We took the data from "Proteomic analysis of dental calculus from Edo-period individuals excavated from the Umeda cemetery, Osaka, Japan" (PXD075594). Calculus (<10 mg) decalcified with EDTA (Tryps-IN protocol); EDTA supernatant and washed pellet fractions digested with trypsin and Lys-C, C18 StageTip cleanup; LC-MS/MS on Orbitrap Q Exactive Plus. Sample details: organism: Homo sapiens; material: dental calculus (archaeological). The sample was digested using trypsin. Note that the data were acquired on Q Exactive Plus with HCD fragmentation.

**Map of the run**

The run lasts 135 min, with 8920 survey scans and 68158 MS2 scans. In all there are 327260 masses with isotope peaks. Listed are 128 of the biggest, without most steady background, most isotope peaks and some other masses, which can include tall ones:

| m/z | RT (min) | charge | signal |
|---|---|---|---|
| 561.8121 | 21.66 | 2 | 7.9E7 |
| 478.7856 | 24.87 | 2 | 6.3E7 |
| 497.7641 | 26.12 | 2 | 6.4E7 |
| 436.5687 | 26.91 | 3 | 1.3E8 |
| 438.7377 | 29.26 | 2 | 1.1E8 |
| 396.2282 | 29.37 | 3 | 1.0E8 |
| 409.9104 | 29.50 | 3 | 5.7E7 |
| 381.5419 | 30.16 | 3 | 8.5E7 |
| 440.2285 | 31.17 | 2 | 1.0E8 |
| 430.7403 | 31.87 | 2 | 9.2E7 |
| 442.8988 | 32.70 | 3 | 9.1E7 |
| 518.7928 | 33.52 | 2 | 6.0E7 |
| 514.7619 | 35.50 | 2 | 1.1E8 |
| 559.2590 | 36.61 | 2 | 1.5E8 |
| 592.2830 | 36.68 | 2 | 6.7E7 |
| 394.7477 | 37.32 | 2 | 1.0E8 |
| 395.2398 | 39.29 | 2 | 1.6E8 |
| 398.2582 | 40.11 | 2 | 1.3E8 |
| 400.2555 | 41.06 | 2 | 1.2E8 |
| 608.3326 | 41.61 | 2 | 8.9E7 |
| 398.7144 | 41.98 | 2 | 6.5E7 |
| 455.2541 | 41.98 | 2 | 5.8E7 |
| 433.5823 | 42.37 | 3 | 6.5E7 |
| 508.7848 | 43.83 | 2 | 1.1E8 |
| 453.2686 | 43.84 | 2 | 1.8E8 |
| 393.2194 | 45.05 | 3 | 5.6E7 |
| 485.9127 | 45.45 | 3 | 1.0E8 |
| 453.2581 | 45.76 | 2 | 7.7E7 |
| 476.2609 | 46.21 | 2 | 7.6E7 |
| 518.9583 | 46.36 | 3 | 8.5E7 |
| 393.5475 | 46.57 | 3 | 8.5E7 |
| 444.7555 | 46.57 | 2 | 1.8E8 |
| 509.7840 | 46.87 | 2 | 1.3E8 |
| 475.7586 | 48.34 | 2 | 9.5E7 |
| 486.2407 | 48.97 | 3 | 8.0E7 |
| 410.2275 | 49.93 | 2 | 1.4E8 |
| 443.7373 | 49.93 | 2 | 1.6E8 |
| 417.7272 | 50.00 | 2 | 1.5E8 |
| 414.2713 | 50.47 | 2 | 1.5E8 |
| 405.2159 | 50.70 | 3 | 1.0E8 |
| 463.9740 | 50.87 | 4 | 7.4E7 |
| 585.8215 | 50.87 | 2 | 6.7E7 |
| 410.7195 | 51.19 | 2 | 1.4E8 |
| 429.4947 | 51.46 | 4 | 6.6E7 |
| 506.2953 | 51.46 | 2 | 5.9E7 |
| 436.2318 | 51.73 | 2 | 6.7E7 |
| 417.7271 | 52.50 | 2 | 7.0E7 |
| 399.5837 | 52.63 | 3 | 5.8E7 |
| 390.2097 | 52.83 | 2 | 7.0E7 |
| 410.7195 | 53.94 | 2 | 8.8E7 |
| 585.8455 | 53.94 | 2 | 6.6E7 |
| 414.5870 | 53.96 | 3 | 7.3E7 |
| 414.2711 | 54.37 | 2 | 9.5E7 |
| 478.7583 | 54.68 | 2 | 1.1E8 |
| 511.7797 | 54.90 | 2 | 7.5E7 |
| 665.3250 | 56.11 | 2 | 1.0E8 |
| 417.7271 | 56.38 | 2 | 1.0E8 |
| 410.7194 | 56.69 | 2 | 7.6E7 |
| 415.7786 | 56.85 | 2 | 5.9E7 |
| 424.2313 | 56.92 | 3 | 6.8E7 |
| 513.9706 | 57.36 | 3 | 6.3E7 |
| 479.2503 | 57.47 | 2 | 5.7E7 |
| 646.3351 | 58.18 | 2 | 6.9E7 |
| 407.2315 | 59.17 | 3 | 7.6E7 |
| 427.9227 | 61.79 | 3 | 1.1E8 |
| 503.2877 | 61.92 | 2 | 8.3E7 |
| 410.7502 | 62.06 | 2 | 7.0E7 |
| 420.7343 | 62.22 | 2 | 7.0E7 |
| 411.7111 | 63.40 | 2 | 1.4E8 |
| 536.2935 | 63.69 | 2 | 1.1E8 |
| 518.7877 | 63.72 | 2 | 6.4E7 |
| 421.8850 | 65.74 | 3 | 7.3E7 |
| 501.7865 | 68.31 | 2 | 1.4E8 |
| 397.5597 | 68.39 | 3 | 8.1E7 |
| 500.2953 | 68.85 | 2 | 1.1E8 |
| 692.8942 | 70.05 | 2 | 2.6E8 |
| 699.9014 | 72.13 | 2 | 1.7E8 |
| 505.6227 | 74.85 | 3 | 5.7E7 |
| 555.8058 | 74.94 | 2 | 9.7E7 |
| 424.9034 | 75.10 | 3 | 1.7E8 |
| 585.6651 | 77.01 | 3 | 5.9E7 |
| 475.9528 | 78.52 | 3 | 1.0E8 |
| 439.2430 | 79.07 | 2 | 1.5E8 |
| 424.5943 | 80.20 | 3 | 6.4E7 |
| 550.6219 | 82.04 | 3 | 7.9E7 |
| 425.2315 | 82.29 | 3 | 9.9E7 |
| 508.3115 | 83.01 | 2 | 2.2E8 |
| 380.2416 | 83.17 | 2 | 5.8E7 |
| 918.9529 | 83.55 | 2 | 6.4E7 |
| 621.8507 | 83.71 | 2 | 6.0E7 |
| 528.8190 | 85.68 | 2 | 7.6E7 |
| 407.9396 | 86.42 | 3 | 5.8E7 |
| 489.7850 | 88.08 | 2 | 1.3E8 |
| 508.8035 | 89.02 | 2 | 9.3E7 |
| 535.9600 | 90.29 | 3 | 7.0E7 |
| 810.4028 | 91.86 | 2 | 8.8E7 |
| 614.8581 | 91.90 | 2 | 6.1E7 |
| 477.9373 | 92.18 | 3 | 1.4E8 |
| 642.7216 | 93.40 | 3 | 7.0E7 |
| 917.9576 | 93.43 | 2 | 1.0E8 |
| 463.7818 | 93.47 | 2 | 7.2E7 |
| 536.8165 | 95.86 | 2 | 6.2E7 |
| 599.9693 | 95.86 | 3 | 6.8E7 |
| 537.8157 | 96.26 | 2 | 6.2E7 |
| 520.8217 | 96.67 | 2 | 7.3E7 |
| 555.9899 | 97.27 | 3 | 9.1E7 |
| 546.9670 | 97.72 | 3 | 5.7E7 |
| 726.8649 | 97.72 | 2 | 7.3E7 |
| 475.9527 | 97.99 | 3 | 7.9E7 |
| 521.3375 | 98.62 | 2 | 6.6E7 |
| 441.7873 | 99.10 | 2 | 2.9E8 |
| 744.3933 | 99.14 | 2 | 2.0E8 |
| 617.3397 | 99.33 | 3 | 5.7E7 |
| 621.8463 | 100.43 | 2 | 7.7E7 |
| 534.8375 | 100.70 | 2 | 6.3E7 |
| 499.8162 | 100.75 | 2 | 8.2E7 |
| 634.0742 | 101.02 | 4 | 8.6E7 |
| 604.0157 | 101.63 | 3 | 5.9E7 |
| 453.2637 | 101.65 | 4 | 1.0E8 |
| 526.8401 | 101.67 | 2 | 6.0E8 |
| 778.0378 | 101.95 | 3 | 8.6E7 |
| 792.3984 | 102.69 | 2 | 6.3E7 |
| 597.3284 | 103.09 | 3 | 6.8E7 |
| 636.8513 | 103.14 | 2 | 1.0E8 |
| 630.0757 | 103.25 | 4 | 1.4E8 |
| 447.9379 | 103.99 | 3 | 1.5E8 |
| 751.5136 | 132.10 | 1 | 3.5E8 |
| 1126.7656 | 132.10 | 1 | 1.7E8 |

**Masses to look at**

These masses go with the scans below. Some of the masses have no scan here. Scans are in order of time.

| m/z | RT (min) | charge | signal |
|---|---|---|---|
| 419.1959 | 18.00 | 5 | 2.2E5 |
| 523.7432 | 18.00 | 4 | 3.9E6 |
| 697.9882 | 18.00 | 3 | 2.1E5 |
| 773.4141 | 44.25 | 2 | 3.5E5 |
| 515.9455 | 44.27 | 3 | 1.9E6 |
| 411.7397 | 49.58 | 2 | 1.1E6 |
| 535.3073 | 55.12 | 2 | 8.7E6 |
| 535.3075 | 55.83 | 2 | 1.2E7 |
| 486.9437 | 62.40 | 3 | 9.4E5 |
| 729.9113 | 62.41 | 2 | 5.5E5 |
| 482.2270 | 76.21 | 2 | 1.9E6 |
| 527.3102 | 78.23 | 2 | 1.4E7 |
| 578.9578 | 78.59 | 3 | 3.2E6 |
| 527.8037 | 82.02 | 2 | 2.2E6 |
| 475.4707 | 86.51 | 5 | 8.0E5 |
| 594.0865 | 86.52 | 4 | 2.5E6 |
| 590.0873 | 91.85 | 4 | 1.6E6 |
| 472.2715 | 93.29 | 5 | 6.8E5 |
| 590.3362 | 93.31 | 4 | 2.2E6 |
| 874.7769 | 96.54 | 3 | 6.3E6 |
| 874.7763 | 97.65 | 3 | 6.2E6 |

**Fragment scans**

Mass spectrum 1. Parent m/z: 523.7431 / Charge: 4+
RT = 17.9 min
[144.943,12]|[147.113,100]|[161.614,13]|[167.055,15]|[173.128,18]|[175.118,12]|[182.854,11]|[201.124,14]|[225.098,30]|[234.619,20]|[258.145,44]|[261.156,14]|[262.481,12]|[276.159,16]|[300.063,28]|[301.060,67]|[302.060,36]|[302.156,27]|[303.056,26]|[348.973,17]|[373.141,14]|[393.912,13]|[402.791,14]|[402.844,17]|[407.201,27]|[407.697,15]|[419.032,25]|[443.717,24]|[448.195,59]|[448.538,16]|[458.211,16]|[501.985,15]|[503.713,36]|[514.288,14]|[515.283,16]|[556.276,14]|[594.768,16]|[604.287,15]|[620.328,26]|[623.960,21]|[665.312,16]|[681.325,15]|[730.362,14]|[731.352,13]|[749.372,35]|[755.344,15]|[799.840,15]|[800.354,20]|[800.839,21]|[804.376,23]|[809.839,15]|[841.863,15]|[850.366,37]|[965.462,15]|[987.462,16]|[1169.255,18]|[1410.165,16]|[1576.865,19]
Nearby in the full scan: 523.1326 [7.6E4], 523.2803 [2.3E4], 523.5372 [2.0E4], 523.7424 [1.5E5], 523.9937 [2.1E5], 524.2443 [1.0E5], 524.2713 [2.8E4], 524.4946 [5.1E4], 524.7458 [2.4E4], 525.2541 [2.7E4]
Interpreted peaks: 147.113 -> y1 +K, 276.159 -> y2 +E, 620.328 -> y6, 749.372 -> y7 +E, 443.717 -> y8^2 +H, 987.462 -> y9 +T, 501.985 -> y17^4, 225.098 -> b2 +SH, 234.619 -> b4^2 +RS, 503.713 -> b8^2, 402.844 -> b10^3 +VT, 448.538 -> b11^3 +H, 258.145 -> y2-H2O, 302.156 -> y6-NH3^2, 731.352 -> y7-H2O, 594.768 -> b10-H2O^2, 799.840 -> b14-H2O^2, 850.366 -> b15-H2O^2, 407.201 -> int RSY
Candidate: SHRSYSC(cam)QVTHEGSTVEK
Estimated probability: 98%

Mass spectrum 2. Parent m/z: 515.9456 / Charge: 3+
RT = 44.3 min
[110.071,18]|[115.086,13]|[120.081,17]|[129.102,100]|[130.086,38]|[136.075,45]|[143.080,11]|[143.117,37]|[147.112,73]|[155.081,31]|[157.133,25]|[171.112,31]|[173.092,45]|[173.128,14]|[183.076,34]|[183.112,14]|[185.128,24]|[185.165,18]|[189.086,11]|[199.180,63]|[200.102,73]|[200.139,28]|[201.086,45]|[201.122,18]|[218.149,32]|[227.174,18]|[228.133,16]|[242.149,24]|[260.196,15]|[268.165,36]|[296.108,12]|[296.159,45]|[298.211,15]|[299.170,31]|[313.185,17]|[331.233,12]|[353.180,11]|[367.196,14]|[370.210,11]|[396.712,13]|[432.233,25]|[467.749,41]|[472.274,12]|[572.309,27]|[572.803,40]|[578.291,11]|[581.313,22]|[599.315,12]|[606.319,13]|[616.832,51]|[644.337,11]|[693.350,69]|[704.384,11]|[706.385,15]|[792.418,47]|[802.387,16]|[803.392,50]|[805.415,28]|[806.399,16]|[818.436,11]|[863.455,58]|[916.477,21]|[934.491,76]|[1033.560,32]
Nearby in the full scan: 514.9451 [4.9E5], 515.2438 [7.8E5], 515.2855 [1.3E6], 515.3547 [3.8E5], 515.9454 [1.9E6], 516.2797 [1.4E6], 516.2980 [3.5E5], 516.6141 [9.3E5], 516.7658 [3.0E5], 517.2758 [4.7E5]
Interpreted peaks: 147.112 -> y1 +K, 606.319 -> y5, 693.350 -> y6 +S, 792.418 -> y7 +V, 396.712 -> y7^2, 863.455 -> y8 +A, 432.233 -> y8^2, 934.491 -> y9 +A, 467.749 -> y9^2, 1033.560 -> y10 +V, 581.313 -> y11^2 +Q, 616.832 -> y12^2 +A, 201.086 -> b2 +EA, 129.102 -> y1-H2O, 130.086 -> y1-NH3, 916.477 -> y9-H2O, 572.309 -> y11-H2O^2, 572.803 -> y11-NH3^2, 183.076 -> b2-H2O, 296.159 -> b3-H2O, 367.196 -> b4-H2O, 173.092 -> a2, 115.086 -> int AA-CO, 143.080 -> int AA, 143.117 -> int VA-CO, 157.133 -> int AI-CO, 171.112 -> int VA, 185.128 -> int AI, 200.102 -> int AQ, 200.139 -> int QV-CO, 228.133 -> int QV, 242.149 -> int VAA, 299.170 -> int AQV, 313.185 -> int IAQ, 370.210 -> int AQVA
Candidate: EAIAQVAAVSSRSEK
Estimated probability: 99%

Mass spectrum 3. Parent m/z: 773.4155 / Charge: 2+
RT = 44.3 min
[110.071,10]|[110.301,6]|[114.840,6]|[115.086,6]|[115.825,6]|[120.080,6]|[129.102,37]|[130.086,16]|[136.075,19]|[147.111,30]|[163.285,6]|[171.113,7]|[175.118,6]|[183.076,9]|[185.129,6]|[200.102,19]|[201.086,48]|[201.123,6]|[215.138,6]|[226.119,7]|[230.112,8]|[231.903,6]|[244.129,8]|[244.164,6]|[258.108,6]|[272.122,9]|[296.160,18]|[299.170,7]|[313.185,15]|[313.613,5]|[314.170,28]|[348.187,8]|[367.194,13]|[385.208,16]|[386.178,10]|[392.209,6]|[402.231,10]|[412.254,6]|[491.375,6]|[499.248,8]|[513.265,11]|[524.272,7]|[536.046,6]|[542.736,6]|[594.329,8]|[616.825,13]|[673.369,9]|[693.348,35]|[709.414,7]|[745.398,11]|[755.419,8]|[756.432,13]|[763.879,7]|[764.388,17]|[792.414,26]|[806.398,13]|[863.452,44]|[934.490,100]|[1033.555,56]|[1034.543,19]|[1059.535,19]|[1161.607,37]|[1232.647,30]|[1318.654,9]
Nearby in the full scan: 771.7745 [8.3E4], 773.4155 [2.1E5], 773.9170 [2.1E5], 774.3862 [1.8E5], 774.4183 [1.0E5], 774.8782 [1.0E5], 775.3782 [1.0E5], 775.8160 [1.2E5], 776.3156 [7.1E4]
Same neutral mass as scan 2, in a different charge state and at about the same time. Recurring here: scan 2's b2, y1, y6, y7, y8, y9, y10 and y12^2.
Interpreted peaks: 147.111 -> y1 +K, 693.348 -> y6, 792.414 -> y7 +V, 863.452 -> y8 +A, 934.490 -> y9 +A, 1033.555 -> y10 +V, 1161.607 -> y11 +Q, 1232.647 -> y12 +A, 616.825 -> y12^2, 673.369 -> y13^2 +I, 201.086 -> b2 +EA, 314.170 -> b3 +I, 385.208 -> b4 +A, 513.265 -> b5 +Q, 129.102 -> y1-H2O, 130.086 -> y1-NH3, 183.076 -> b2-H2O, 296.160 -> b3-H2O, 367.194 -> b4-H2O, 171.113 -> int VA, 185.129 -> int AI, 200.102 -> int AQ, 299.170 -> int AQV, 313.185 -> int IAQ, 412.254 -> int IAQV
Candidate: EAIAQVAAVSSRSEK
Estimated probability: 99%

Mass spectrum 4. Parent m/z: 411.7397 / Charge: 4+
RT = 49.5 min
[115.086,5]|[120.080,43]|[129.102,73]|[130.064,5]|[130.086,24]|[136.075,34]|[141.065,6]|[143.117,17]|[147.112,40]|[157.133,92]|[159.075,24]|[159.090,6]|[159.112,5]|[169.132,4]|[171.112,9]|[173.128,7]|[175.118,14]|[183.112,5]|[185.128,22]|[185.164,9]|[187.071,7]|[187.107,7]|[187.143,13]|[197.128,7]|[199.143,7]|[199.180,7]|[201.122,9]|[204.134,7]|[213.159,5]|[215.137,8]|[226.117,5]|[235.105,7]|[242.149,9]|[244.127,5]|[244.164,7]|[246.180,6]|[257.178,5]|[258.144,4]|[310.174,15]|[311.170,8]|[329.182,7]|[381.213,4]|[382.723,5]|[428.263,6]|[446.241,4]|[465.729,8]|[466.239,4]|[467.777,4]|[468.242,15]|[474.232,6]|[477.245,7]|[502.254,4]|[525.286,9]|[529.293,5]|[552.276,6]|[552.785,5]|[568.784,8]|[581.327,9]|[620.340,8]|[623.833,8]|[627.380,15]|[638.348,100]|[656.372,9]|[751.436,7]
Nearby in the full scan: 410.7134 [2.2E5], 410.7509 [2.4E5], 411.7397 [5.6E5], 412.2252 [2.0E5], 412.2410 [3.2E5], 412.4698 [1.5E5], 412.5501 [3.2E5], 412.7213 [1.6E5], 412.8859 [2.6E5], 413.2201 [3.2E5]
Interpreted peaks: -
Candidate: unknown

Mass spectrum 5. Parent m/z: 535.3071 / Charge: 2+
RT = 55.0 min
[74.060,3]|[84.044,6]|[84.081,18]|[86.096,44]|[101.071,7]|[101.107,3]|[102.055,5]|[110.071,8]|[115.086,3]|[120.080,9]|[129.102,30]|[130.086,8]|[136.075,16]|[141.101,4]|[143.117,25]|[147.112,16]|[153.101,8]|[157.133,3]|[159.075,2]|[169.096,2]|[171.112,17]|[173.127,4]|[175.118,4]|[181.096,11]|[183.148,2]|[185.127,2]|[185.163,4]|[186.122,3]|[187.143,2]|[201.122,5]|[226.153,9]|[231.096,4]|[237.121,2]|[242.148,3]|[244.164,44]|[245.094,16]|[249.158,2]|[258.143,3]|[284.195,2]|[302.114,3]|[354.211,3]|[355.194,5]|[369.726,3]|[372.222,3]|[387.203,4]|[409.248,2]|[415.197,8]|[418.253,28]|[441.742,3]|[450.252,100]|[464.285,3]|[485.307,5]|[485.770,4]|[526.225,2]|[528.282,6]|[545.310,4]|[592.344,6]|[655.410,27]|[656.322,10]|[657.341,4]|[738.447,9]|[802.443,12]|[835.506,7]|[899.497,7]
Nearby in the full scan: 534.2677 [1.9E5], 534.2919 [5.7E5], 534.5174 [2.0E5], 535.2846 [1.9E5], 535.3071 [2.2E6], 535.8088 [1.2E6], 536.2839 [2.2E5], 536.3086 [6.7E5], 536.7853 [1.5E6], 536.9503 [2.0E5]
Interpreted peaks: 147.112 -> y1 +K, 244.164 -> y2 +P, 372.222 -> y3 +Q, 485.307 -> y4 +L, 655.410 -> y6 +GL, 802.443 -> y7 +M(ox), 899.497 -> y8 +P, 450.252 -> y8^2, 485.770 -> y9^2 +A, 171.112 -> b2 +VA, 415.197 -> b4 +PM(ox), 129.102 -> y1-H2O, 130.086 -> y1-NH3, 226.153 -> y2-H2O, 354.211 -> y3-H2O, 355.194 -> y3-NH3, 738.447 -> y7-CH4SO, 418.253 -> y8-CH4SO^2, 441.742 -> y8-NH3^2, 153.101 -> b2-H2O, 143.117 -> a2, 387.203 -> a4, 141.101 -> int AP-CO, 169.096 -> int AP, 242.148 -> int LQ, 245.094 -> int PM(ox), 284.195 -> int GLL, 302.114 -> int PM(ox)G, 528.282 -> int PM(ox)GLL, 84.044 -> immonium Q-NH3, 84.081 -> immonium K-NH3, 86.096 -> immonium L/I, 101.071 -> immonium Q, 101.107 -> immonium K
Candidate: VAPM(ox)GLLQPK
Estimated probability: 99%

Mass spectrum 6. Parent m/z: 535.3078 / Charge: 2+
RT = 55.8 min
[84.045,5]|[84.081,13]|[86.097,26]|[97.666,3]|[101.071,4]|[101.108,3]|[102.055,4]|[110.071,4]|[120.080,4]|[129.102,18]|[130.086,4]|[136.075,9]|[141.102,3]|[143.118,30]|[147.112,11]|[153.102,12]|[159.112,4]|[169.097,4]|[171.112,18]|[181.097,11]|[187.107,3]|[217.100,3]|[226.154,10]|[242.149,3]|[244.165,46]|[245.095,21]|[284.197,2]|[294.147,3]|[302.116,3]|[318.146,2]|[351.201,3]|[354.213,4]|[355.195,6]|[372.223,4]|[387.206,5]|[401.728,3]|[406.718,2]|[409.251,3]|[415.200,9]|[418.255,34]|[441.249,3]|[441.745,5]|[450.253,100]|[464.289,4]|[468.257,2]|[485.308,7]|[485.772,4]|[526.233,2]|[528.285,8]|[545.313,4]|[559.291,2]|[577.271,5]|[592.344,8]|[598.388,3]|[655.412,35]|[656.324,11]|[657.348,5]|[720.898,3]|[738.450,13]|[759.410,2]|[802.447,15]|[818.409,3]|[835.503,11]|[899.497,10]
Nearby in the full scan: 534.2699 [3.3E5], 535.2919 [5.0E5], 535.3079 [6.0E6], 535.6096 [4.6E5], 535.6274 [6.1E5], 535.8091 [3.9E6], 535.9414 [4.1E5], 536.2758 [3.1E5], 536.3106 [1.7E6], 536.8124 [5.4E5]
The same precursor as scan 5. Shared peaks include that scan's y2, y3, y4, y6, y7, y8, y8^2 and y9^2.
Interpreted peaks: 147.112 -> y1 +K, 244.165 -> y2 +P, 372.223 -> y3 +Q, 485.308 -> y4 +L, 598.388 -> y5 +L, 655.412 -> y6 +G, 802.447 -> y7 +M(ox), 401.728 -> y7^2, 899.497 -> y8 +P, 450.253 -> y8^2, 485.772 -> y9^2 +A, 171.112 -> b2 +VA, 415.200 -> b4 +PM(ox), 129.102 -> y1-H2O, 130.086 -> y1-NH3, 226.154 -> y2-H2O, 354.213 -> y3-H2O, 355.195 -> y3-NH3, 738.450 -> y7-CH4SO, 835.503 -> y8-CH4SO, 418.255 -> y8-CH4SO^2, 153.102 -> b2-H2O, 351.201 -> b4-CH4SO, 143.118 -> a2, 387.206 -> a4, 141.102 -> int AP-CO, 169.097 -> int AP, 217.100 -> int PM(ox)-CO, 242.149 -> int LQ, 245.095 -> int PM(ox), 284.197 -> int GLL, 302.116 -> int PM(ox)G, 318.146 -> int M(ox)GL, 528.285 -> int PM(ox)GLL, 84.045 -> immonium Q-NH3, 84.081 -> immonium K-NH3, 86.097 -> immonium L/I, 101.071 -> immonium Q, 101.108 -> immonium K
Candidate: VAPM(ox)GLLQPK
Estimated probability: 99%

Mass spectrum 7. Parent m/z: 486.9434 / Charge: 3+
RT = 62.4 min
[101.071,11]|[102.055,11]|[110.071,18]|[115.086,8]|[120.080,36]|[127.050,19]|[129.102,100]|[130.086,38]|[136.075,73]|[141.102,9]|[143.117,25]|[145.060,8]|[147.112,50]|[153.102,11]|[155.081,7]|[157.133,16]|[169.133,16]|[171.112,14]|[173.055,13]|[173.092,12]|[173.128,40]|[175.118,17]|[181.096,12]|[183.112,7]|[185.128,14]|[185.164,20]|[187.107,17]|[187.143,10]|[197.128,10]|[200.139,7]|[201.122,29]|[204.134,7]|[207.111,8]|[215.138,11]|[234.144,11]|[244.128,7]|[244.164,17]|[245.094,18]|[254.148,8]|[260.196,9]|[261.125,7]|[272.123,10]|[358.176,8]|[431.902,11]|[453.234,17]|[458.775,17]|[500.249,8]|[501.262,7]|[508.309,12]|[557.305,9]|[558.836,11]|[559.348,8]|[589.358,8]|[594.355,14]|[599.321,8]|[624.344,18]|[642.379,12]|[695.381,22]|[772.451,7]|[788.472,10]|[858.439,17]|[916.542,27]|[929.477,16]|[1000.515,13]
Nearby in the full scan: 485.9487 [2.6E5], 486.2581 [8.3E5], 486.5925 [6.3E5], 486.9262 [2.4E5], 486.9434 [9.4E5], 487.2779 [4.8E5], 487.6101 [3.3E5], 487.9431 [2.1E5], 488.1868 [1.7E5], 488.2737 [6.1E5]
Interpreted peaks: 147.112 -> y1 +K, 234.144 -> y2 +S, 589.358 -> y5 +IQ(deam)L, 916.542 -> y9, 458.775 -> y9^2, 508.309 -> y10^2 +V, 558.836 -> y11^2 +T, 594.355 -> y12^2 +A, 173.055 -> b2 +GD, 272.123 -> b3 +V, 129.102 -> y1-H2O, 130.086 -> y1-NH3, 145.060 -> a2, 244.128 -> a3
Candidate: GDVATVGAAKIQ(deam)LSK
Estimated probability: 95%

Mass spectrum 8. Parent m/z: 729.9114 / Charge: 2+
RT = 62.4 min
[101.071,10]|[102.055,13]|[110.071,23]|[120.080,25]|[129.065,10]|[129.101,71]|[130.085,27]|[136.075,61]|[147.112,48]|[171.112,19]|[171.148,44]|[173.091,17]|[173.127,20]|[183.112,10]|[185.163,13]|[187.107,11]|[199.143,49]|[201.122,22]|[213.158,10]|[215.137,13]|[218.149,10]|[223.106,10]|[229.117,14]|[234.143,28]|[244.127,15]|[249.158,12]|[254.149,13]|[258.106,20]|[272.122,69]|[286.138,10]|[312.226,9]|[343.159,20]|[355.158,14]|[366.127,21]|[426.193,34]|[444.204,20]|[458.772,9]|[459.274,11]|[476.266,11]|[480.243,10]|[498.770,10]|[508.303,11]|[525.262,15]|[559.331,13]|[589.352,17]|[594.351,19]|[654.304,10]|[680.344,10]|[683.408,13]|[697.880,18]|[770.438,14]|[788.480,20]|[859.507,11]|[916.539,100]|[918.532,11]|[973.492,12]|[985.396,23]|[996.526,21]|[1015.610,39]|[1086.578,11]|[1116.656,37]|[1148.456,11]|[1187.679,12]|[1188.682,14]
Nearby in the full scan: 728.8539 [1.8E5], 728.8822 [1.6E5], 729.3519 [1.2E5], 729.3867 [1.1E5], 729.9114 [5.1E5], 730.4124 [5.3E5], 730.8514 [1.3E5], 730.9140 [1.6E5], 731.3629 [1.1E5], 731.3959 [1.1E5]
The same neutral mass as scan 7, in a different charge state and at about the same time. The peaks in common include that scan's b3, y1, y2, y5, y9, y9^2, y10^2 and y12^2.
Interpreted peaks: 147.112 -> y1 +K, 234.143 -> y2 +S, 476.266 -> y4 +Q(deam)L, 589.352 -> y5 +I, 788.480 -> y7 +AK, 859.507 -> y8 +A, 916.539 -> y9 +G, 458.772 -> y9^2, 1015.610 -> y10 +V, 508.303 -> y10^2, 1116.656 -> y11 +T, 1187.679 -> y12 +A, 594.351 -> y12^2, 272.122 -> b3 +GDV, 343.159 -> b4 +A, 444.204 -> b5 +T, 129.101 -> y1-H2O, 130.085 -> y1-NH3, 426.193 -> b5-H2O, 525.262 -> b6-H2O, 244.127 -> a3, 101.071 -> int GA-CO, 129.065 -> int GA, 171.112 -> int VA, 173.091 -> int AT, 173.127 -> int TV-CO, 183.112 -> int TV-H2O, 201.122 -> int TV, 286.138 -> int DVA, 459.274 -> y9^2 iso1, 1188.682 -> y12 iso1
Candidate: GDVATVGAAKIQ(deam)LSK
Estimated probability: 98%

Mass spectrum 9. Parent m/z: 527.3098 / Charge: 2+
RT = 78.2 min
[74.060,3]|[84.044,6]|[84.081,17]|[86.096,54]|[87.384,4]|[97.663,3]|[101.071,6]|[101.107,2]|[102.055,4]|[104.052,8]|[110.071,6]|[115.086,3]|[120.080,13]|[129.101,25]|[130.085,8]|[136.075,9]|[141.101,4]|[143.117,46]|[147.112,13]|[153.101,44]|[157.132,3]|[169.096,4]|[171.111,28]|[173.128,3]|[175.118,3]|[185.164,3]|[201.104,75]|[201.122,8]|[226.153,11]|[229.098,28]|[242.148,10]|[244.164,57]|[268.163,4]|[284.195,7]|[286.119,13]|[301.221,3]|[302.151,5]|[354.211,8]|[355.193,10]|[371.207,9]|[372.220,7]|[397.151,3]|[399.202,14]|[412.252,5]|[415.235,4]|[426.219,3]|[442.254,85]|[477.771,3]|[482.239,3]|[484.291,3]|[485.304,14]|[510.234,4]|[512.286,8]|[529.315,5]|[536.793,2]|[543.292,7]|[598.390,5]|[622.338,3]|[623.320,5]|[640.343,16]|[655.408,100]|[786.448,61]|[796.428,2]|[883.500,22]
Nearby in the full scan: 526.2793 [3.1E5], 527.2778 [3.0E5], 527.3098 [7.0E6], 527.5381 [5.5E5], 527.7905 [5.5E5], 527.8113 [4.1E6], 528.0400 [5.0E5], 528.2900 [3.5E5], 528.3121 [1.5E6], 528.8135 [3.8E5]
Compared with scan 5, this peptide measures about 15.99 Da lighter. Recurring here: scan 5's b2, y1, y2, y3, y4 and y6. Moved by the same mass, divided by the ion's charge: that scan's b4 to 399.202, y7 to 786.448, y8 to 883.500, y8^2 to 442.254, y9^2 to 477.771.
Interpreted peaks: 147.112 -> y1 +K, 244.164 -> y2 +P, 372.220 -> y3 +Q, 485.304 -> y4 +L, 598.390 -> y5 +L, 655.408 -> y6 +G, 786.448 -> y7 +M, 883.500 -> y8 +P, 442.254 -> y8^2, 477.771 -> y9^2 +A, 171.111 -> b2 +VA, 268.163 -> b3 +P, 399.202 -> b4 +M, 129.101 -> y1-H2O, 130.085 -> y1-NH3, 226.153 -> y2-H2O, 354.211 -> y3-H2O, 355.193 -> y3-NH3, 153.101 -> b2-H2O, 143.117 -> a2, 371.207 -> a4, 141.101 -> int AP-CO, 169.096 -> int AP, 201.104 -> int PM-CO, 229.098 -> int PM, 242.148 -> int LQ, 284.195 -> int GLL, 286.119 -> int PMG, 302.151 -> int MGL, 412.252 -> int GLLQ, 415.235 -> int MGLL, 512.286 -> int PMGLL, 640.343 -> int PMGLLQ, 84.044 -> immonium Q-NH3, 84.081 -> immonium K-NH3, 86.096 -> immonium L/I, 101.071 -> immonium Q, 101.107 -> immonium K, 104.052 -> immonium M
Candidate: VAPMGLLQPK
Estimated probability: 99%

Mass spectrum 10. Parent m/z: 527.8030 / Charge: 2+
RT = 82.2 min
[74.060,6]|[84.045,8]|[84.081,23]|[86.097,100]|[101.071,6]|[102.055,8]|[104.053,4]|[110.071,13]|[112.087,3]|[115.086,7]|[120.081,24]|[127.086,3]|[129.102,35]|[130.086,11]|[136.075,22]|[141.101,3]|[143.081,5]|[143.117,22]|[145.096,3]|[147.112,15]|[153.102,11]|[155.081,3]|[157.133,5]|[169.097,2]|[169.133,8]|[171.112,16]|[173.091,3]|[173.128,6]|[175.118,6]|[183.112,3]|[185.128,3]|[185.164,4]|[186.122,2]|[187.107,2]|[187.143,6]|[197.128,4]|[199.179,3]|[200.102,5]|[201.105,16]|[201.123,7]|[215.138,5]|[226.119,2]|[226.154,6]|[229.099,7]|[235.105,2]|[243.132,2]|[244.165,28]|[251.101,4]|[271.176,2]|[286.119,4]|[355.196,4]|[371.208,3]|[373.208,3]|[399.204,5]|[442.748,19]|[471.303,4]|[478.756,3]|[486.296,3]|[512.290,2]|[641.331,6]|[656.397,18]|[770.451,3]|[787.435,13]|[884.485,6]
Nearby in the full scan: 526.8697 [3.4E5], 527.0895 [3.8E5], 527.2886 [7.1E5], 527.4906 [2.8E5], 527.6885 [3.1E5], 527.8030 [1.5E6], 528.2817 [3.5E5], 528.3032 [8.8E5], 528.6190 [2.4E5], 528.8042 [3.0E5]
Relative to scan 9, the neutral mass is about 0.99 Da heavier. Recurring here: scan 9's b2, b4, y1 and y2. Moved by the same mass: scan 9's y3 to 373.208, y4 to 486.296, y6 to 656.397, y7 to 787.435, y8 to 884.485.
Interpreted peaks: 147.112 -> y1 +K, 244.165 -> y2 +P, 373.208 -> y3 +Q(deam), 486.296 -> y4 +L, 656.397 -> y6 +GL, 787.435 -> y7 +M, 884.485 -> y8 +P, 442.748 -> y8^2, 171.112 -> b2 +VA, 399.204 -> b4 +PM, 129.102 -> y1-H2O, 130.086 -> y1-NH3, 226.154 -> y2-H2O, 355.196 -> y3-H2O, 153.102 -> b2-H2O, 143.117 -> a2, 371.208 -> a4, 141.101 -> int AP-CO, 169.097 -> int AP, 201.105 -> int PM-CO, 215.138 -> int LQ(deam)-CO, 229.099 -> int PM, 243.132 -> int LQ(deam), 286.119 -> int PMG, 512.290 -> int PMGLL, 641.331 -> int PMGLLQ(deam), 84.081 -> immonium K-NH3, 86.097 -> immonium L/I, 104.053 -> immonium M
Candidate: VAPMGLLQ(deam)PK
Estimated probability: 99%

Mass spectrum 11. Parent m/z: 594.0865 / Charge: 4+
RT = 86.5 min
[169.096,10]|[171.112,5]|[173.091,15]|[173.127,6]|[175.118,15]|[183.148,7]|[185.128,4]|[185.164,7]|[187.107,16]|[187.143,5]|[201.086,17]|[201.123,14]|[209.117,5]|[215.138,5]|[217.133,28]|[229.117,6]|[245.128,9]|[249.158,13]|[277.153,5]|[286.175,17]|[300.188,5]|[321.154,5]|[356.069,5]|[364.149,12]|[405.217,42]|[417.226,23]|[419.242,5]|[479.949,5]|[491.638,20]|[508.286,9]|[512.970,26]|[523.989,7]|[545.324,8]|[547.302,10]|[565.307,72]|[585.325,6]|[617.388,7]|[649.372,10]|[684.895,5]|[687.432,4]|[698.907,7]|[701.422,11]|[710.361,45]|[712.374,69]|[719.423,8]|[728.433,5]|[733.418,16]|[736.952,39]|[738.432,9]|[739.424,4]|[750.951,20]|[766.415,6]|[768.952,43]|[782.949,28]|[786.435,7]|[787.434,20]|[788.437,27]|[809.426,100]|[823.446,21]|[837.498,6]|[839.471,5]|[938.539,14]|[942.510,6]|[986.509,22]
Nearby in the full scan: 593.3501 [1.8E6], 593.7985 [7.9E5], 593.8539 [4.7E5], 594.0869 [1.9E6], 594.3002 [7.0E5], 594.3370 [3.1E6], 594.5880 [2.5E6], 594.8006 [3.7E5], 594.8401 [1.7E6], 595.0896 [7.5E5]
Interpreted peaks: 175.118 -> y1 +R, 508.286 -> y4 +GIY, 565.307 -> y5 +G, 712.374 -> y6 +F, 809.426 -> y7 +P, 405.217 -> y7^2, 417.226 -> b3 +RLM(ox), 209.117 -> b3^2, 942.510 -> b8, 585.325 -> b10^2 +RA, 649.372 -> b11^2 +K, 733.418 -> b13^2 +PA, 782.949 -> b14^2 +V, 321.154 -> y2-NH3, 169.096 -> int PA, 171.112 -> int AV, 173.127 -> int TV-CO, 187.143 -> int LT-CO, 201.123 -> int TV, 215.138 -> int LT, 217.133 -> int PF-CO, 245.128 -> int PF, 249.158 -> int IY-CO, 277.153 -> int IY
Candidate: RLM(ox)PLTVDRAKPAVPFGGIYR
Estimated probability: 99%

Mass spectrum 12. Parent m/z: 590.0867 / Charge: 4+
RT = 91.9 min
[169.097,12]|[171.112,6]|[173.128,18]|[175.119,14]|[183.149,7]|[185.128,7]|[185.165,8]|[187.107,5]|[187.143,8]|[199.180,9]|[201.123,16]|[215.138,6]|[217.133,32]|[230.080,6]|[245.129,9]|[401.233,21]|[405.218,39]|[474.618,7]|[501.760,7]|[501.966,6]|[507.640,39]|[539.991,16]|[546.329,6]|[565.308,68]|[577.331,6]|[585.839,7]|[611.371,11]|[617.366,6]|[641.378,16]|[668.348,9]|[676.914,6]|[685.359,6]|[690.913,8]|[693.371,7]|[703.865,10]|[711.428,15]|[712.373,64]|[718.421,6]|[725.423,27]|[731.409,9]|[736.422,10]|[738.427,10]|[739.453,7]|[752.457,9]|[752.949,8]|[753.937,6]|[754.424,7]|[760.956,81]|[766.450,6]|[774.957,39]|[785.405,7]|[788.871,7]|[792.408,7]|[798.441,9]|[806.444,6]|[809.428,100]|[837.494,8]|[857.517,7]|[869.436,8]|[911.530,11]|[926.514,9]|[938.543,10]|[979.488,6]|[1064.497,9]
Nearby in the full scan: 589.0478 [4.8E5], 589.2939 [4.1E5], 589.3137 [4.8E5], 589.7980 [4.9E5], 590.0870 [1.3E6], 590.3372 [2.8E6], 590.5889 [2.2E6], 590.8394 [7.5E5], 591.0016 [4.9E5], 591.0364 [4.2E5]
Relative to scan 11, the neutral mass is about 16.00 Da lighter. The peaks in common include scan 11's y1, y5, y6, y7 and y7^2. Moved by the same mass, divided by the ion's charge: scan 11's b3 to 401.233, b3^2 to 201.123, b8 to 926.514, b10^2 to 577.331, b11^2 to 641.378.
Interpreted peaks: 175.119 -> y1 +R, 565.308 -> y5, 712.373 -> y6 +F, 809.428 -> y7 +P, 405.218 -> y7^2, 401.233 -> b3 +RLM, 201.123 -> b3^2, 611.371 -> b5 +PL, 926.514 -> b8 +TVD, 577.331 -> b10^2 +RA, 641.378 -> b11^2 +K, 725.423 -> b13^2 +PA, 774.957 -> b14^2 +V, 617.366 -> b17^3 +PFG, 792.408 -> y7-NH3, 766.450 -> b14-NH3^2, 585.839 -> precursor-NH3^4, 169.097 -> int PA, 171.112 -> int AV, 187.143 -> int LT-CO, 215.138 -> int LT, 217.133 -> int PF-CO, 245.129 -> int PF
Candidate: RLMPLTVDRAKPAVPFGGIYR
Estimated probability: 99%

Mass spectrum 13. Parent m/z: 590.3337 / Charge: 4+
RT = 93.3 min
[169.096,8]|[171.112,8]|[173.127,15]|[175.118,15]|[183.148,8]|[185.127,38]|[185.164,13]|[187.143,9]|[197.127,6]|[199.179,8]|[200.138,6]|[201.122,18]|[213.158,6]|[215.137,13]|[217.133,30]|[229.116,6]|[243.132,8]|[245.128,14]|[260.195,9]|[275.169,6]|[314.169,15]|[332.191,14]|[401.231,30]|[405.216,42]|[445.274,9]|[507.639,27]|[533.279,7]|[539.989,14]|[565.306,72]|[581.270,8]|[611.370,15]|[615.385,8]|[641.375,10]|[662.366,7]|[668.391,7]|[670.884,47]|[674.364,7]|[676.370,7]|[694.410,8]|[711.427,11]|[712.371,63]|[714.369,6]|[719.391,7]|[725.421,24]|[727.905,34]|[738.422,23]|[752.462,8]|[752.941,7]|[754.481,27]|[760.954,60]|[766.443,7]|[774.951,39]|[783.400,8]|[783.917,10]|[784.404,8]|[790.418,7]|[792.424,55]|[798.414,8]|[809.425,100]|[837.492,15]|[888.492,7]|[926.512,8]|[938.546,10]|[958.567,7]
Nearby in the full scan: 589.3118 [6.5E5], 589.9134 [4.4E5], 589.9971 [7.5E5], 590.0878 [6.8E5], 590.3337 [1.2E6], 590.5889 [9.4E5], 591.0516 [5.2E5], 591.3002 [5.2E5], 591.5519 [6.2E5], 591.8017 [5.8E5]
Interpreted peaks: 175.118 -> y1 +R, 565.306 -> y5, 712.371 -> y6 +F, 809.425 -> y7 +P, 405.216 -> y7^2, 401.231 -> b3 +RLM, 201.122 -> b3^2, 611.370 -> b5 +PL, 926.512 -> b8 +TVD, 641.375 -> b11^2 +RAK, 725.421 -> b13^2 +PA, 774.951 -> b14^2 +V, 694.410 -> b6-H2O, 766.443 -> b14-NH3^2, 888.492 -> b16-NH3^2
Candidate: RLMPLTVDRAKPAVPFGGIYR isolated at M+1
Estimated probability: 40%

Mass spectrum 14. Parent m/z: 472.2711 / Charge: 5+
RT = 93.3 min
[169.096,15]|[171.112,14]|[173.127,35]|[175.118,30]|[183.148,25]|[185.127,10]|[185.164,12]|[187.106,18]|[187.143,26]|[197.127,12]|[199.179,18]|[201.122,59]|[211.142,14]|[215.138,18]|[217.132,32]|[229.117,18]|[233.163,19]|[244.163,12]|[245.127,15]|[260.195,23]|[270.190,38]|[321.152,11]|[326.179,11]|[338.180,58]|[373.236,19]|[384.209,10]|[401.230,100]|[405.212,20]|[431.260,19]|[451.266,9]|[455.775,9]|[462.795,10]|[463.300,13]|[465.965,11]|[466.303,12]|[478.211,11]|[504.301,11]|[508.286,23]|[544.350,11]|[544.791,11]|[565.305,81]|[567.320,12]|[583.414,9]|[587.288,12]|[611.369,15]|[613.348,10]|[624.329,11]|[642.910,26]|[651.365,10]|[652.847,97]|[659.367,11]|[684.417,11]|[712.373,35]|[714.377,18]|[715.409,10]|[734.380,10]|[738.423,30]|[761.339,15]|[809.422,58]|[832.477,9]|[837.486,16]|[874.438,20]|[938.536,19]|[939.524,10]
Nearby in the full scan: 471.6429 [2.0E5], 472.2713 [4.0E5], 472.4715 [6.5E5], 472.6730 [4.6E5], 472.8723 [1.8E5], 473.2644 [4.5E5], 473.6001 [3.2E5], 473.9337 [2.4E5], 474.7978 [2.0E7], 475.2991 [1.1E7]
The same neutral mass as scan 12, at another charge. Recurring here: scan 12's b3, b3^2, b5, y1, y5, y6, y7 and y7^2.
Interpreted peaks: 175.118 -> y1 +R, 338.180 -> y2 +Y, 451.266 -> y3 +I, 508.286 -> y4 +G, 565.305 -> y5 +G, 712.373 -> y6 +F, 809.422 -> y7 +P, 405.212 -> y7^2, 270.190 -> b2 +RL, 401.230 -> b3 +M, 201.122 -> b3^2, 611.369 -> b5 +PL, 321.152 -> y2-NH3, 373.236 -> a3, 169.096 -> int PA, 171.112 -> int AV, 183.148 -> int PL-CO, 187.143 -> int LT-CO, 197.127 -> int VP, 211.142 -> int PL, 215.138 -> int LT, 217.132 -> int PF-CO, 245.127 -> int PF
Candidate: RLMPLTVDRAKPAVPFGGIYR
Estimated probability: 99%

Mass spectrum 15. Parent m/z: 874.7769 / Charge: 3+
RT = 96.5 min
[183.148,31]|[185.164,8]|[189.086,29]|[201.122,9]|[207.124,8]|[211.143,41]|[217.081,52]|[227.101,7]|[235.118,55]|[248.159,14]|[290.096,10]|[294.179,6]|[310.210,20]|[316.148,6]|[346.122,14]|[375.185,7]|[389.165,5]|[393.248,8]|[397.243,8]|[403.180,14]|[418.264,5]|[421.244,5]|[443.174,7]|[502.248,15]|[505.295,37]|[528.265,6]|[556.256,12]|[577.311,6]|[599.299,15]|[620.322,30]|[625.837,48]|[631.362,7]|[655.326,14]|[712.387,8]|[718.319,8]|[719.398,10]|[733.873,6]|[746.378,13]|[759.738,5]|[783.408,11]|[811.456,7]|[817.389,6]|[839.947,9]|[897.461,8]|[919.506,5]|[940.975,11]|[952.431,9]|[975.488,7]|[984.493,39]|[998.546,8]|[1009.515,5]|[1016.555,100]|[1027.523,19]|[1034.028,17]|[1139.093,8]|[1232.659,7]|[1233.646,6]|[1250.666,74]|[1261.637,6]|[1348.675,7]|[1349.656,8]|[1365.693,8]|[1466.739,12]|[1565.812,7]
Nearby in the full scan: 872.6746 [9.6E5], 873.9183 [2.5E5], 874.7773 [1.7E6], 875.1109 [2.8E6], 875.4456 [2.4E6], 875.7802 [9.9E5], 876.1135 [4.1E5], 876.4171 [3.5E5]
Interpreted peaks: 248.159 -> y2 +TK, 418.264 -> y4 +GL, 505.295 -> y5 +S, 620.322 -> y6 +D, 919.506 -> y9 +SIV, 1016.555 -> y10 +P, 577.311 -> y11^2 +H, 1250.666 -> y12 +P, 625.837 -> y12^2, 1365.693 -> y13 +D, 1466.739 -> y14 +T, 733.873 -> y14^2, 1565.812 -> y15 +V, 783.408 -> y15^2, 839.947 -> y16^2 +I, 897.461 -> y17^2 +D, 940.975 -> y18^2 +S, 984.493 -> y19^2 +S, 1034.028 -> y20^2 +V, 1139.093 -> y22^2 +PL, 759.738 -> y22^3, 217.081 -> b2 +SE, 346.122 -> b3 +E, 443.174 -> b4 +P, 556.256 -> b5 +L, 655.326 -> b6 +V, 201.122 -> y4-NH3^2, 998.546 -> y10-H2O, 1232.659 -> y12-H2O, 1233.646 -> y12-NH3, 1348.675 -> y13-NH3, 975.488 -> y19-H2O^2, 189.086 -> a2, 528.265 -> a5, 183.148 -> int PL-CO, 207.124 -> int PH-CO, 211.143 -> int PL, 227.101 -> int EP, 235.118 -> int PH, 290.096 -> int SSD, 310.210 -> int PLV, 316.148 -> int SDI, 389.165 -> int VSSD, 397.243 -> int PLVS, 403.180 -> int SSDI, 599.299 -> int PLVSSD
Candidate: SEEPLVSSDIVTDPHPSIVDSGLTK
Estimated probability: 99%

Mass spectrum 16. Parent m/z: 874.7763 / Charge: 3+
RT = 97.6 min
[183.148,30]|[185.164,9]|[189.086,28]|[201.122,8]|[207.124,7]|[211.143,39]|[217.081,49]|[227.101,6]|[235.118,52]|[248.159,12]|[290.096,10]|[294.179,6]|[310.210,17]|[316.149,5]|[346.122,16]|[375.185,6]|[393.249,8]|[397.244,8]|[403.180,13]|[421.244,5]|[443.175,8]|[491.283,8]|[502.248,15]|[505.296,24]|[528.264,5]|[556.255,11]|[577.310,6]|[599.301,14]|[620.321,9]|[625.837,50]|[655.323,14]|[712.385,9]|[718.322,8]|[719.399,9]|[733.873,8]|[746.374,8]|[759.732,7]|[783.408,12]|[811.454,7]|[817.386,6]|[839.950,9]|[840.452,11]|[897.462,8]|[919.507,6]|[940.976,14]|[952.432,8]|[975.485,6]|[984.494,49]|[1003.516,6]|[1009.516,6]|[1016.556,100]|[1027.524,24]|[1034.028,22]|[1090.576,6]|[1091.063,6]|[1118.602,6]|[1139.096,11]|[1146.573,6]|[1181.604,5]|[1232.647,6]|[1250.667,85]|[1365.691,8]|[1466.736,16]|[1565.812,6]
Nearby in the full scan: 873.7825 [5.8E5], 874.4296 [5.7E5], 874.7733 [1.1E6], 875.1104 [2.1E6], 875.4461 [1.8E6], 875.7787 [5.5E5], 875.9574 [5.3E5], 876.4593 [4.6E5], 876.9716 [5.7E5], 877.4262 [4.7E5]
Same precursor as scan 15. Recurring here: that scan's y15^2, y16^2, y17^2, y18^2, y19^2, y20^2, y22^2 and y22^3.
Interpreted peaks: 248.159 -> y2 +TK, 505.296 -> y5 +SGL, 620.321 -> y6 +D, 919.507 -> y9 +SIV, 1016.556 -> y10 +P, 577.310 -> y11^2 +H, 1250.667 -> y12 +P, 625.837 -> y12^2, 1365.691 -> y13 +D, 1466.736 -> y14 +T, 733.873 -> y14^2, 1565.812 -> y15 +V, 783.408 -> y15^2, 839.950 -> y16^2 +I, 897.462 -> y17^2 +D, 940.976 -> y18^2 +S, 984.494 -> y19^2 +S, 1034.028 -> y20^2 +V, 1090.576 -> y21^2 +L, 1139.096 -> y22^2 +P, 759.732 -> y22^3, 217.081 -> b2 +SE, 346.122 -> b3 +E, 443.175 -> b4 +P, 556.255 -> b5 +L, 655.323 -> b6 +V, 201.122 -> y4-NH3^2, 1232.647 -> y12-H2O, 975.485 -> y19-H2O^2, 189.086 -> a2, 528.264 -> a5, 183.148 -> int PL-CO, 207.124 -> int PH-CO, 211.143 -> int PL, 227.101 -> int EP, 235.118 -> int PH, 290.096 -> int SSD, 310.210 -> int PLV, 316.149 -> int SDI, 397.244 -> int PLVS, 403.180 -> int SSDI, 599.301 -> int PLVSSD, 840.452 -> y16^2 iso1
Candidate: SEEPLVSSDIVTDPHPSIVDSGLTK
Estimated probability: 99%

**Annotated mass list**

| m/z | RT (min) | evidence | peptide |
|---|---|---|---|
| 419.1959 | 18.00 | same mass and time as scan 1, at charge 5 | SHRSYSC(cam)QVTHEGSTVEK |
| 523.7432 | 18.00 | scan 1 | SHRSYSC(cam)QVTHEGSTVEK |
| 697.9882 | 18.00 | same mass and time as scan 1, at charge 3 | SHRSYSC(cam)QVTHEGSTVEK |
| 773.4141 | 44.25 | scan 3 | EAIAQVAAVSSRSEK |
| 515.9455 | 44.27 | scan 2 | EAIAQVAAVSSRSEK |
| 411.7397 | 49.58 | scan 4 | unknown |
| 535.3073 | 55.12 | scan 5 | VAPM(ox)GLLQPK |
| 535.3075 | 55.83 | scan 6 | VAPM(ox)GLLQPK |
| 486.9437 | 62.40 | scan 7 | GDVATVGAAKIQ(deam)LSK |
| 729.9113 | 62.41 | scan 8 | GDVATVGAAKIQ(deam)LSK |
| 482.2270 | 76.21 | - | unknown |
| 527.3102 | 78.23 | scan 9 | VAPMGLLQPK |
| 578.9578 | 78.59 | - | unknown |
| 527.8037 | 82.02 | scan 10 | VAPMGLLQ(deam)PK |
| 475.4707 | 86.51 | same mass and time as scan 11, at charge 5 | RLM(ox)PLTVDRAKPAVPFGGIYR |
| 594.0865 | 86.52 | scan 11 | RLM(ox)PLTVDRAKPAVPFGGIYR |
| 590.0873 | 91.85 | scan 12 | RLMPLTVDRAKPAVPFGGIYR |
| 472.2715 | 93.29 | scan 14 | RLMPLTVDRAKPAVPFGGIYR |
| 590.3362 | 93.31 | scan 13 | RLMPLTVDRAKPAVPFGGIYR isolated at M+1 (only a guess) |
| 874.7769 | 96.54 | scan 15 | SEEPLVSSDIVTDPHPSIVDSGLTK |
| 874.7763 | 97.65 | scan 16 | SEEPLVSSDIVTDPHPSIVDSGLTK |